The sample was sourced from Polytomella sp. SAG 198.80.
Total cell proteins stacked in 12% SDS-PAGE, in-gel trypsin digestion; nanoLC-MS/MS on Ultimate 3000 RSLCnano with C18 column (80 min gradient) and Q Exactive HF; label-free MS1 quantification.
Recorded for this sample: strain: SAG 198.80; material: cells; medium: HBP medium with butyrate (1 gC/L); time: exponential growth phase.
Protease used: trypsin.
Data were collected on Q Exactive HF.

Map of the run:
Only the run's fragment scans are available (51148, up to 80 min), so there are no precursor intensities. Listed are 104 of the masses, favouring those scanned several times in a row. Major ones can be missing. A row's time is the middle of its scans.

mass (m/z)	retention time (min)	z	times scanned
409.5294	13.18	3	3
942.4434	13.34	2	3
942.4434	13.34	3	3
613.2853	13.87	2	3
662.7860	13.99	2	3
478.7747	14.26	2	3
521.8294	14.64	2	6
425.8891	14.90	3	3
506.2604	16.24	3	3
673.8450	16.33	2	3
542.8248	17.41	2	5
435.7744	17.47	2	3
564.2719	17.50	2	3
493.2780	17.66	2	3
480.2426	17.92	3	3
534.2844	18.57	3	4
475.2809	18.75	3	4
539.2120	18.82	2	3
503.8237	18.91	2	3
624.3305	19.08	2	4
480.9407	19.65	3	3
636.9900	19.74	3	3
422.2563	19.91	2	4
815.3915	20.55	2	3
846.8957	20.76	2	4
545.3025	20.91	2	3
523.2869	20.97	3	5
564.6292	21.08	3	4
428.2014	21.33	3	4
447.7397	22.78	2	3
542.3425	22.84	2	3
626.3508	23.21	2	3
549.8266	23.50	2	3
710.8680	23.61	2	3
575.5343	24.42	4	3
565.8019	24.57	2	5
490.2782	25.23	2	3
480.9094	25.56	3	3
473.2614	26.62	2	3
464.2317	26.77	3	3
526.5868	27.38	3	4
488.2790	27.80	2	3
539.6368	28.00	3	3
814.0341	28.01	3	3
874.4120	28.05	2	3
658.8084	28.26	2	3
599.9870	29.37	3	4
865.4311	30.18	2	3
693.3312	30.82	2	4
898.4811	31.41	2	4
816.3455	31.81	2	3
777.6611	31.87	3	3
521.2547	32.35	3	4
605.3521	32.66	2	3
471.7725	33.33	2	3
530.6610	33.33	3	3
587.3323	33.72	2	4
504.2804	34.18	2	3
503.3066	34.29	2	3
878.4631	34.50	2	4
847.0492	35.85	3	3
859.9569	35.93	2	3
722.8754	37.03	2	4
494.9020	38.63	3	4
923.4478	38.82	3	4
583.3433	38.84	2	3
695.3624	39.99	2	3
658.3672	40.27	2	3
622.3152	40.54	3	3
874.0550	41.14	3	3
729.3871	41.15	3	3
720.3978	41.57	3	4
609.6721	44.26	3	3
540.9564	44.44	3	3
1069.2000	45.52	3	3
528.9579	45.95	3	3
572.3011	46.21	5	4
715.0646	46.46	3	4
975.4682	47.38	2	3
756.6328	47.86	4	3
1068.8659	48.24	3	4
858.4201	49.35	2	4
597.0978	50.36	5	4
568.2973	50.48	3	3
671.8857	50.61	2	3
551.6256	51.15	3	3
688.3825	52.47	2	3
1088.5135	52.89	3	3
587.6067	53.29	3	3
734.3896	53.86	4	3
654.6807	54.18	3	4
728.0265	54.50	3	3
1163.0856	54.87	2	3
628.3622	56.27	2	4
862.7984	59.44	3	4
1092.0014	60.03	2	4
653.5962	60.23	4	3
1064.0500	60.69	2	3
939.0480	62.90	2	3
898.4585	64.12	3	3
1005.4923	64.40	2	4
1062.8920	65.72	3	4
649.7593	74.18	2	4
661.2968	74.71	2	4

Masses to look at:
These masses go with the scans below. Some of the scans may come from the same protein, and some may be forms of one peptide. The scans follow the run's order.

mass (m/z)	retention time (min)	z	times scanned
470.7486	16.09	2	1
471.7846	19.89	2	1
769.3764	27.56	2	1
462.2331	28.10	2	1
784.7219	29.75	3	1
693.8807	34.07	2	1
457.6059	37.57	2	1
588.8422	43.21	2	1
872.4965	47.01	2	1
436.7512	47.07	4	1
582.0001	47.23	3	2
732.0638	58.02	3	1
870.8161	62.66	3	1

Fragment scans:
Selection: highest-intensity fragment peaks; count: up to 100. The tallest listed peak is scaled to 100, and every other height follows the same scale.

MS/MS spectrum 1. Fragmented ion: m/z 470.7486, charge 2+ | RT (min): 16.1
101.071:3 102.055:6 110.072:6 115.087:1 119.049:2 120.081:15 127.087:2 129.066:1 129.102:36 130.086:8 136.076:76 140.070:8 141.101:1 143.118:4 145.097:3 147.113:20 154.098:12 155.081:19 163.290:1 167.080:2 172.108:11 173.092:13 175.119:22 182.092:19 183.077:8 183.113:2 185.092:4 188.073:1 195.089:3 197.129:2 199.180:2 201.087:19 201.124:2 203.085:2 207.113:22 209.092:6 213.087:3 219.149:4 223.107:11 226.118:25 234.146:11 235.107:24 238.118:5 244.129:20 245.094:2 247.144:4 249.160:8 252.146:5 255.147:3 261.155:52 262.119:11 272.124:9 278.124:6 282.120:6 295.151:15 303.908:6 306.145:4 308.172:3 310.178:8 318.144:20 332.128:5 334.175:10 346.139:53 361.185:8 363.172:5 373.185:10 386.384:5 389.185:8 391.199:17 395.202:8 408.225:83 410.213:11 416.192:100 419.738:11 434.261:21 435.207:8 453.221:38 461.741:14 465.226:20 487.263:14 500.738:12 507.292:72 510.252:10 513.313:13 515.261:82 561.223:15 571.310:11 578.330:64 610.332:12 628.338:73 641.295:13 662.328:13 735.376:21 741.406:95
Fragment matches: {"147.11": "y1+ +K", "261.16": "y2+ +N", "408.23": "y3+ +F", "507.29": "y4+ +V", "578.33": "y5+ +A", "129.10": "y1-H2O+", "130.09": "y1-NH3+", "244.13": "y2-NH3+", "391.20": "y3-NH3+", "182.09": "b2-H2O+", "183.08": "b2-NH3+", "346.14": "b3-NH3+", "416.19": "b4-H2O+", "515.26": "b5-H2O+", "662.33": "b6-H2O+", "101.07": "a1+", "172.11": "a2+", "461.74": "prec-H2O++", "207.11": "int(AY-CO)", "219.15": "int(VF-CO)", "235.11": "int(AY)", "247.14": "int(VF)", "262.12": "int(FN)", "306.15": "int(AYA)", "334.18": "int(YAV)", "361.19": "int(VFN)", "120.08": "imm F", "136.08": "imm Y"}
Candidates:
* QAYAVFNK, confident, 99%

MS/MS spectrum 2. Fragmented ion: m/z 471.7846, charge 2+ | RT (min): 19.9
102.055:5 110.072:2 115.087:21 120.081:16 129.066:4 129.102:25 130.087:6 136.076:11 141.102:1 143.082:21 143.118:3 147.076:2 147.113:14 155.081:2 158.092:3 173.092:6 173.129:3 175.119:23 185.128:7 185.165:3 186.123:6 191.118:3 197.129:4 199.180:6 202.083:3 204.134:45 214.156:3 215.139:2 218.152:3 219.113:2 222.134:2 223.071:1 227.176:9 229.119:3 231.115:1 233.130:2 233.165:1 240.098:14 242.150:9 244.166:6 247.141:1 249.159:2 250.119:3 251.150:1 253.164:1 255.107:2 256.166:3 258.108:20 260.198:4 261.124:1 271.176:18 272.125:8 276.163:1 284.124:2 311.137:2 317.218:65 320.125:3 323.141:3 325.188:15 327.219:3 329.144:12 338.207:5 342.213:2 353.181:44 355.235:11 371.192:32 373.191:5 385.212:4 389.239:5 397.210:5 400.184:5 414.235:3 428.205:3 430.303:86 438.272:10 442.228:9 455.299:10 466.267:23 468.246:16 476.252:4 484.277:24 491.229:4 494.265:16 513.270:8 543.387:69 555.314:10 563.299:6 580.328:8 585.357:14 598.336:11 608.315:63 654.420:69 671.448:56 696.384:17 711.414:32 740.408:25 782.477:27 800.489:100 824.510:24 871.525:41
Fragment matches: {"147.11": "y1+ +K", "218.15": "y2+ +A", "430.30": "y4+ +VL", "871.53": "y9+", "185.13": "b2+ +AL", "256.17": "b3+ +A", "371.19": "b4+ +D", "442.23": "b5+ +A", "513.27": "b6+ +A", "129.10": "y1-H2O+", "130.09": "y1-NH3+", "353.18": "b4-H2O+", "414.24": "a5+"}
Candidates:
* ALADAAVLAK, fairly confident, 95%

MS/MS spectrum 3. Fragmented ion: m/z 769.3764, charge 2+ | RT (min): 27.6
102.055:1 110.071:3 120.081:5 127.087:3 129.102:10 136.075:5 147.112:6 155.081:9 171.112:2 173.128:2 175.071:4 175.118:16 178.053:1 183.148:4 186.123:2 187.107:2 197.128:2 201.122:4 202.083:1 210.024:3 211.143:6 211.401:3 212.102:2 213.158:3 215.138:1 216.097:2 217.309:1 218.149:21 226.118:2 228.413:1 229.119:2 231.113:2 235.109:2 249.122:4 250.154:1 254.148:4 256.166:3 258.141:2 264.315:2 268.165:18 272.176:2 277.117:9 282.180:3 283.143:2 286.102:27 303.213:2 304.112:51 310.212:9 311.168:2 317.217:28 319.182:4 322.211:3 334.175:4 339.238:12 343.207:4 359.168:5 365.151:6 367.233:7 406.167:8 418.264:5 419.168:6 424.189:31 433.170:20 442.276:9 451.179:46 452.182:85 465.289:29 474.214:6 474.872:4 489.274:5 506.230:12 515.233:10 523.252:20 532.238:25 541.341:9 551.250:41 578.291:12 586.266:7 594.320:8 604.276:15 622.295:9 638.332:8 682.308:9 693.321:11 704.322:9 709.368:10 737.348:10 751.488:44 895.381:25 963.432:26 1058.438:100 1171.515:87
Fragment matches: {"147.11": "y1+ +K", "418.26": "y4+ +GIT", "578.29": "y5+ +C(cam)", "693.32": "y6+ +D", "895.38": "y8+ +SD", "1058.44": "y9+ +Y", "1171.52": "y10+ +I", "586.27": "y10++", "155.08": "b2+ +GP", "268.17": "b3+ +L", "367.23": "b4+ +V", "129.10": "y1-H2O+", "250.15": "b3-H2O+", "127.09": "a2+", "339.24": "a4+", "310.21": "int(PLV)", "136.08": "imm Y"}
Candidates:
* GPLVIYSDDC(cam)GITK, fairly confident, 90%

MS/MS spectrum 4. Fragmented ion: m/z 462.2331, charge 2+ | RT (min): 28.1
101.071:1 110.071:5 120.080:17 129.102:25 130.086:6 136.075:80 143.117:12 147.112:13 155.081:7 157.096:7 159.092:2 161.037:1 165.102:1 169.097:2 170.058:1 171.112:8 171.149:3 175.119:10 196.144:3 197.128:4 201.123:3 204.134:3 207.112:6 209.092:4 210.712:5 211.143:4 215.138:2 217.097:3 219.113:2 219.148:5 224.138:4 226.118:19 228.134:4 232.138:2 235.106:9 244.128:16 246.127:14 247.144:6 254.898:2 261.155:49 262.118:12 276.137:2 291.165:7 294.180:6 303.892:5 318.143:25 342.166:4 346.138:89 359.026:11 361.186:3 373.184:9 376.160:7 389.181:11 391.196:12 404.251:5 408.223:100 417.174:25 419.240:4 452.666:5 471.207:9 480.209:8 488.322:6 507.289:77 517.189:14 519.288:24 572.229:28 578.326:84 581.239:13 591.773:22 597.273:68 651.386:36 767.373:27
Relative to scan 1, the neutral mass is about 17.03 Da lighter. The peaks in common include scan 1's y1+, y2+, y3+, y4+ and y5+.
Fragment matches: {"147.11": "y1+ +K", "261.16": "y2+ +N", "408.22": "y3+ +F", "507.29": "y4+ +V", "578.33": "y5+ +A", "346.14": "b3+ +(pyro)-QAY", "417.17": "b4+ +A", "129.10": "y1-H2O+", "130.09": "y1-NH3+", "244.13": "y2-NH3+", "391.20": "y3-NH3+", "155.08": "a2+", "318.14": "a3+", "389.18": "a4+", "143.12": "int(AV-CO)", "171.11": "int(AV)", "207.11": "int(AY-CO)", "219.15": "int(VF-CO)", "235.11": "int(AY)", "247.14": "int(VF)", "262.12": "int(FN)", "361.19": "int(VFN)", "101.07": "imm Q", "120.08": "imm F", "136.08": "imm Y"}
Candidates:
* (pyro)-QAYAVFNK, confident, 99%

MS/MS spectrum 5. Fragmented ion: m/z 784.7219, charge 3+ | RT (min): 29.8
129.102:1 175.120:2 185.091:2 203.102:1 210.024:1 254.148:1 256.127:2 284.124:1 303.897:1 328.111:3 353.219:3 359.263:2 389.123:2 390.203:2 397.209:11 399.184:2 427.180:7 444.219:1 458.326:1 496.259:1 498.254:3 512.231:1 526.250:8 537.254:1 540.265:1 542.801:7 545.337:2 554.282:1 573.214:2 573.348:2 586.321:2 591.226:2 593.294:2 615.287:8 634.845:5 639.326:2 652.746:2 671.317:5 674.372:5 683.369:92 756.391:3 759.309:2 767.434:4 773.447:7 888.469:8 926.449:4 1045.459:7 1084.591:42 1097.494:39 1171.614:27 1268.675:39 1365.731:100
Fragment matches: {"175.12": "y1+ +R", "545.34": "y4+ +ELK", "674.37": "y5+ +E", "773.45": "y6+ +V", "888.47": "y7+ +D", "1084.59": "y9+ +PV", "542.80": "y9++", "1171.61": "y10+ +S", "586.32": "y10++", "1268.68": "y11+ +P", "634.85": "y11++", "1365.73": "y12+ +P", "683.37": "y12++", "203.10": "b2+ +TT", "591.23": "b6+", "759.31": "b8+ +PA", "185.09": "b2-H2O+", "256.13": "b3-H2O+", "573.21": "b6-H2O+", "284.12": "int(DPA)", "397.21": "int(DPAL)", "399.18": "int(SPVD)", "540.27": "int(PVDVE)"}
Candidates:
* TTADSDPALDPPSPVDVEELKR, confident, 99%

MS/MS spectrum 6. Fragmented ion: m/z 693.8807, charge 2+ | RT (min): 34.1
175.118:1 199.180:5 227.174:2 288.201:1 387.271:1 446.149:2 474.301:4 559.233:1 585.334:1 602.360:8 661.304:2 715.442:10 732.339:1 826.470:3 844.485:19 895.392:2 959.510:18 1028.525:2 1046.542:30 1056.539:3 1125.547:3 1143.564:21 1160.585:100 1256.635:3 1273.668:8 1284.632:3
Fragment matches: {"175.12": "y1+ +R", "288.20": "y2+ +L", "387.27": "y3+ +V", "474.30": "y4+ +S", "602.36": "y5+ +Q", "715.44": "y6+ +I", "844.49": "y7+ +E", "959.51": "y8+ +D", "1046.54": "y9+ +S", "1160.59": "y10+ +N", "1273.67": "y11+ +I", "227.17": "b2+ +II", "585.33": "y5-NH3+", "826.47": "y7-H2O+", "1028.53": "y9-H2O+", "1143.56": "y10-NH3+", "1256.64": "y11-NH3+", "199.18": "a2+", "446.15": "int(NSDE)"}
Candidates:
* IINSDEIQSVLR, confident, 99%

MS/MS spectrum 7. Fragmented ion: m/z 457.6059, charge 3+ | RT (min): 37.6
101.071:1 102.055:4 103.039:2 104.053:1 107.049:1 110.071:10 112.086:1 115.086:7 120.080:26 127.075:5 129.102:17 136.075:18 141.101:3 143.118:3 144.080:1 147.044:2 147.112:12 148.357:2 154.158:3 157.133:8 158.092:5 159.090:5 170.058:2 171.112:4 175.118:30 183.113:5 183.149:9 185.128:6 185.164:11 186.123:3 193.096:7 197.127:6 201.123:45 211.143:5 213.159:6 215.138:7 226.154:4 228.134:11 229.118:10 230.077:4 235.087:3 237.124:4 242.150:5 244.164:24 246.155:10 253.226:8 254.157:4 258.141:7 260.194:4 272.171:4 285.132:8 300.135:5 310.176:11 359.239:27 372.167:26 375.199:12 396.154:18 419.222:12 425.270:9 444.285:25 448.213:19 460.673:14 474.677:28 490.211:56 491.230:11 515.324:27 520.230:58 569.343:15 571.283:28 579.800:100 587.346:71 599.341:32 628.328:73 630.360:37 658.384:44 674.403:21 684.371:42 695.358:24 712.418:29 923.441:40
Fragment matches: {"175.12": "y1+ +R", "246.16": "y2+ +A", "359.24": "y3+ +I", "587.35": "y5+ +EV", "658.38": "y6+ +A", "599.34": "b5+", "712.42": "b6+ +L", "158.09": "y1-NH3+", "569.34": "y5-H2O+", "102.06": "imm E", "112.09": "imm R-NH3"}
Candidates:
* KLVEELAEVIAR at M+1, confident, 99%

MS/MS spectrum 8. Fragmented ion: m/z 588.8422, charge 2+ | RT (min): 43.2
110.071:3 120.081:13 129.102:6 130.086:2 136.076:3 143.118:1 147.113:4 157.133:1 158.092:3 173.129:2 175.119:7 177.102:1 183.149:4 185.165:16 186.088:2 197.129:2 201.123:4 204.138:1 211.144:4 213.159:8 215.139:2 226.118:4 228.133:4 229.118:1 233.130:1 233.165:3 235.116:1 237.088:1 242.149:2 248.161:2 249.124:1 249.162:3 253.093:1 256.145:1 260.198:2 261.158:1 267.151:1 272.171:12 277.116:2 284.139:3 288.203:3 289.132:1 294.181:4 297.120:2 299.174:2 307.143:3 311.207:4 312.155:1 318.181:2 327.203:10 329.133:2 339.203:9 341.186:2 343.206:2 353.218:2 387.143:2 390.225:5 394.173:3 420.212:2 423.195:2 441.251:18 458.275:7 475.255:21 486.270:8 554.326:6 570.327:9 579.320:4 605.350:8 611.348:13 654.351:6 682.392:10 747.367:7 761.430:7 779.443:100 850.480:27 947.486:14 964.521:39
Fragment matches: {"147.11": "y1+ +K", "294.18": "y2+ +F", "441.25": "y3+ +F", "611.35": "y5+ +GL", "682.39": "y6+ +A", "779.44": "y7+ +P", "390.23": "y7++", "850.48": "y8+ +A", "964.52": "y9+ +N", "213.16": "b2+ +VL", "327.20": "b3+ +N", "129.10": "y1-H2O+", "130.09": "y1-NH3+", "185.17": "a2+", "158.09": "int(NA-CO)", "186.09": "int(NA)", "226.12": "int(PAG)", "228.13": "int(LN)", "233.17": "int(LF-CO)", "242.15": "int(AGL)", "261.16": "int(LF)", "318.18": "int(GLF)", "339.20": "int(PAGL)", "486.27": "int(PAGLF)", "120.08": "imm F"}
Candidates:
* VLNAPAGLFFK, confident, 99%

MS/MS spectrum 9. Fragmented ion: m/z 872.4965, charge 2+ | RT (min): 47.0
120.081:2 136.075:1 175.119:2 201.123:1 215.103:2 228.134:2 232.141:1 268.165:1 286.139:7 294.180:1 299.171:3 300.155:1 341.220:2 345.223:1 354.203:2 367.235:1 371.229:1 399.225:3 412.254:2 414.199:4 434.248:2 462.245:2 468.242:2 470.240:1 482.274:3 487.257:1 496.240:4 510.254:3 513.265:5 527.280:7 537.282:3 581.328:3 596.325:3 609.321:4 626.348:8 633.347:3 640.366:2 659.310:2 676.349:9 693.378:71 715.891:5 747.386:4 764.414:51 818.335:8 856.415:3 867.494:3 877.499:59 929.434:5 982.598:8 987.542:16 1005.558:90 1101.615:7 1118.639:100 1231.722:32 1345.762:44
Fragment matches: {"175.12": "y1+ +R", "232.14": "y2+ +G", "345.22": "y3+ +L", "596.33": "y6+ +GGH", "693.38": "y7+ +P", "764.41": "y8+ +A", "877.50": "y9+ +L", "1005.56": "y10+ +Q", "1118.64": "y11+ +L", "1231.72": "y12+ +L", "1345.76": "y13+ +N", "215.10": "b2+ +VD", "286.14": "b3+ +A", "399.23": "b4+ +L", "513.27": "b5+ +N", "626.35": "b6+ +L", "867.49": "b8+ +LQ", "676.35": "y7-NH3+", "747.39": "y8-NH3+", "1101.62": "y11-NH3+", "496.24": "b5-NH3+", "609.32": "b6-NH3+", "371.23": "a4+", "228.13": "int(LN)", "299.17": "int(ALN)", "300.16": "int(DAL)", "341.22": "int(LNL)", "412.25": "int(ALNL)", "414.20": "int(DALN)", "462.25": "int(PGGHL)"}
Candidates:
* VDALNLLQLAPGGHLGR, confident, 99%

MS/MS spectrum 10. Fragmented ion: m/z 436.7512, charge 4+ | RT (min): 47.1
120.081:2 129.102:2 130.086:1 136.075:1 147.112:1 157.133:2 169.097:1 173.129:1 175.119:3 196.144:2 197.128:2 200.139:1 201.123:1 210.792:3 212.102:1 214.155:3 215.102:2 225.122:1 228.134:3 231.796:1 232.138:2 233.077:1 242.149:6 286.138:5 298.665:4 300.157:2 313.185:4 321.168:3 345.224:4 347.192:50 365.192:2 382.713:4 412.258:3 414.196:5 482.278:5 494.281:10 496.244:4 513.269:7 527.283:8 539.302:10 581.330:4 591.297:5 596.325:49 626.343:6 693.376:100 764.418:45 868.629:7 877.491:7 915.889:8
The same neutral mass as scan 9, at another charge and at about the same time. Recurring here: that scan's b6+, y1+, y2+, y3+, y6+, y7+, y8+ and y9+.
Fragment matches: {"175.12": "y1+ +R", "232.14": "y2+ +G", "345.22": "y3+ +L", "482.28": "y4+ +H", "539.30": "y5+ +G", "596.33": "y6+ +G", "298.67": "y6++", "693.38": "y7+ +P", "347.19": "y7++", "231.80": "y7+++", "764.42": "y8+ +A", "382.71": "y8++", "877.49": "y9+ +L", "215.10": "b2+ +VD", "286.14": "b3+ +A", "513.27": "b5+ +LN", "626.34": "b6+ +L", "496.24": "b5-NH3+", "169.10": "int(AP)", "200.14": "int(LN-CO)", "212.10": "int(PGG)", "214.16": "int(LQ-CO)", "228.13": "int(LN)", "242.15": "int(LQ)", "313.19": "int(QLA)", "365.19": "int(GGHL)", "414.20": "int(DALN)"}
Candidates:
* VDALNLLQLAPGGHLGR, confident, 99%

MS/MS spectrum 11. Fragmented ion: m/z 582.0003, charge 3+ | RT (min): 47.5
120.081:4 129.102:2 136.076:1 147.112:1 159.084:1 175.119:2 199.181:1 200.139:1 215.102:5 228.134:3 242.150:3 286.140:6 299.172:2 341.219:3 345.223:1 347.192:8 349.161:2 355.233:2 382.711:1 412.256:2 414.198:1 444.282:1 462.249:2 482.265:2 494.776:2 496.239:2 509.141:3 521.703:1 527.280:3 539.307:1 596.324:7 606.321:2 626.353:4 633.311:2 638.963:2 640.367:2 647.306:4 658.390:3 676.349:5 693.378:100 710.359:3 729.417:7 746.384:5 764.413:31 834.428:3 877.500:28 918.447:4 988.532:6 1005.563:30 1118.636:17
Same neutral mass as scan 9, at another charge and at about the same time. Recurring here: that scan's y1+, y3+, y6+, y7+, y8+, y9+, y10+ and y11+.
Fragment matches: {"175.12": "y1+ +R", "345.22": "y3+ +LG", "539.31": "y5+ +GH", "596.32": "y6+ +G", "693.38": "y7+ +P", "347.19": "y7++", "764.41": "y8+ +A", "382.71": "y8++", "877.50": "y9+ +L", "1005.56": "y10+ +Q", "1118.64": "y11+ +L", "215.10": "b2+ +VD", "286.14": "b3+ +A", "626.35": "b6+ +LNL", "676.35": "y7-NH3+", "988.53": "y10-NH3+", "494.78": "y10-NH3++", "496.24": "b5-NH3+", "200.14": "int(LN-CO)", "228.13": "int(LN)", "242.15": "int(LQ)", "299.17": "int(ALN)", "341.22": "int(LNL)", "349.16": "int(PGGH)", "355.23": "int(LLQ)", "412.26": "int(ALNL)", "414.20": "int(DALN)"}
Candidates:
* VDALNLLQLAPGGHLGR, confident, 99%

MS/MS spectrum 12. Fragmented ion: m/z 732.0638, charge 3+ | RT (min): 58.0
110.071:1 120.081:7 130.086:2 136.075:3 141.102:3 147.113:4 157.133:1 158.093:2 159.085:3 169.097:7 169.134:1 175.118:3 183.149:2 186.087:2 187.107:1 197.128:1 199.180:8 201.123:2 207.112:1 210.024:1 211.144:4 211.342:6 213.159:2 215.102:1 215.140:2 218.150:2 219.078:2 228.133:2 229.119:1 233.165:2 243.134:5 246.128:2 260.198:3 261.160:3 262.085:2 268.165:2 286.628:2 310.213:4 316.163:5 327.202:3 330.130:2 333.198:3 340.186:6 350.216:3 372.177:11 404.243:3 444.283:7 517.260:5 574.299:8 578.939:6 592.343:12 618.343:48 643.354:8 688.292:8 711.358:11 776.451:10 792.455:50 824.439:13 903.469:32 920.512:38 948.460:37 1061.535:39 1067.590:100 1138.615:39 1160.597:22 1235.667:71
Fragment matches: {"147.11": "y1+ +K", "218.15": "y2+ +A", "404.24": "y4+ +SV", "948.46": "y9+", "1061.54": "y10+ +L", "1160.60": "y11+ +V", "243.13": "b2+ +IE", "372.18": "b3+ +E", "711.36": "b6+ +IPE", "824.44": "b7+ +I", "130.09": "y1-NH3+", "201.12": "y2-NH3+", "903.47": "b8-H2O+", "215.14": "a2+", "310.21": "int(PLV)", "330.13": "int(DDV)", "340.19": "int(EIP)"}
Candidates:
* IEEIPEIPLVLSDDVQSVAK, confident, 99%

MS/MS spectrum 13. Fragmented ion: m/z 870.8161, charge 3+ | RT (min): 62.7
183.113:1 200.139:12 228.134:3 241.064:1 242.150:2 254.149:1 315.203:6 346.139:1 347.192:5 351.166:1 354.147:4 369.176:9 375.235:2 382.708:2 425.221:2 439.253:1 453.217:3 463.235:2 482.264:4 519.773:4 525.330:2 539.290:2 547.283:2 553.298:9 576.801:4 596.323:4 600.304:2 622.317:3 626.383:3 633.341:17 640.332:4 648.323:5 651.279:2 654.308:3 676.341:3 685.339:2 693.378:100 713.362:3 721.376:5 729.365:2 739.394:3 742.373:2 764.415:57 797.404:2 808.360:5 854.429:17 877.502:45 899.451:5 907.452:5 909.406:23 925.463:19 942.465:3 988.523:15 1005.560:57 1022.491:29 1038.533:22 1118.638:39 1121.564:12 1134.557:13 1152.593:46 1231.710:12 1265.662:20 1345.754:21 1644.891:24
Relative to scan 11, the neutral mass is about 866.45 Da heavier. Shared peaks include scan 11's y6+, y7+, y7++, y8+, y8++, y9+, y10+ and y11+. Moved by the same mass: scan 11's b3+ to 1152.59 (b12+ here).
Fragment matches: {"596.32": "y6+", "693.38": "y7+ +P", "347.19": "y7++", "764.42": "y8+ +A", "382.71": "y8++", "877.50": "y9+ +L", "439.25": "y9++", "1005.56": "y10+ +Q", "1118.64": "y11+ +L", "1231.71": "y12+ +L", "1345.75": "y13+ +N", "1644.89": "y16+ +DAL", "228.13": "b2+ +NI", "1152.59": "b12+", "1265.66": "b13+ +L", "676.34": "y7-NH3+", "988.52": "y10-NH3+", "1134.56": "b12-H2O+", "200.14": "a2+", "242.15": "int(LQ)", "254.15": "int(PGV)", "369.18": "int(PGVD)", "553.30": "int(PGVDLA)"}
Candidates:
* NIPGVDLASVDALNLLQLAPGGHLGR, fairly confident, 90%

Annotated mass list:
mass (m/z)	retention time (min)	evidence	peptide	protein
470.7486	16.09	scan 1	QAYAVFNK	Large ribosomal subunit protein uL4 C-terminal domain-containing protein (A0A7S0UQD0)
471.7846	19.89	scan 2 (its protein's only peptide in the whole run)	ALADAAVLAK	Uncharacterized protein (A0A7S0YMK4) (rests on one peptide)
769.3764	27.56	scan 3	GPLVIYSDDC(cam)GITK	Large ribosomal subunit protein uL4 C-terminal domain-containing protein (A0A7S0UQD0)
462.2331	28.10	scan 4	(pyro)-QAYAVFNK	Large ribosomal subunit protein uL4 C-terminal domain-containing protein (A0A7S0UQD0)
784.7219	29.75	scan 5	TTADSDPALDPPSPVDVEELKR	DUF7906 domain-containing protein (A0A7S0YD02)
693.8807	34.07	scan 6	IINSDEIQSVLR	Large ribosomal subunit protein uL4 C-terminal domain-containing protein (A0A7S0UQD0)
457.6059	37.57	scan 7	KLVEELAEVIAR at M+1	DUF7906 domain-containing protein (A0A7S0YD02)
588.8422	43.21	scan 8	VLNAPAGLFFK	DUF7906 domain-containing protein (A0A7S0YD02)
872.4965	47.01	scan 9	VDALNLLQLAPGGHLGR	Large ribosomal subunit protein uL4 C-terminal domain-containing protein (A0A7S0UQD0)
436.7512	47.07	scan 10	VDALNLLQLAPGGHLGR	Large ribosomal subunit protein uL4 C-terminal domain-containing protein (A0A7S0UQD0)
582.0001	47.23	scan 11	VDALNLLQLAPGGHLGR	Large ribosomal subunit protein uL4 C-terminal domain-containing protein (A0A7S0UQD0)
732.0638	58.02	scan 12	IEEIPEIPLVLSDDVQSVAK	Large ribosomal subunit protein uL4 C-terminal domain-containing protein (A0A7S0UQD0)
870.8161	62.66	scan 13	NIPGVDLASVDALNLLQLAPGGHLGR	Large ribosomal subunit protein uL4 C-terminal domain-containing protein (A0A7S0UQD0)

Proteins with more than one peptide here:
- Scans 1, 3, 4, 6, 9, 10, 11, 12 and 13: 6 peptides of Large ribosomal subunit protein uL4 C-terminal domain-containing protein (PPAR00522_LOCUS1635, A0A7S0UQD0, Polytomella parva). These scans cover residues 49-56, 143-162, 205-218, 222-247 and 284-295 of its 399 residues.
- Scans 5, 7 and 8: 3 peptides of DUF7906 domain-containing protein (PPAR00522_LOCUS128, A0A7S0YD02, Polytomella parva). These scans cover residues 46-57 and 523-555 of its 906 residues.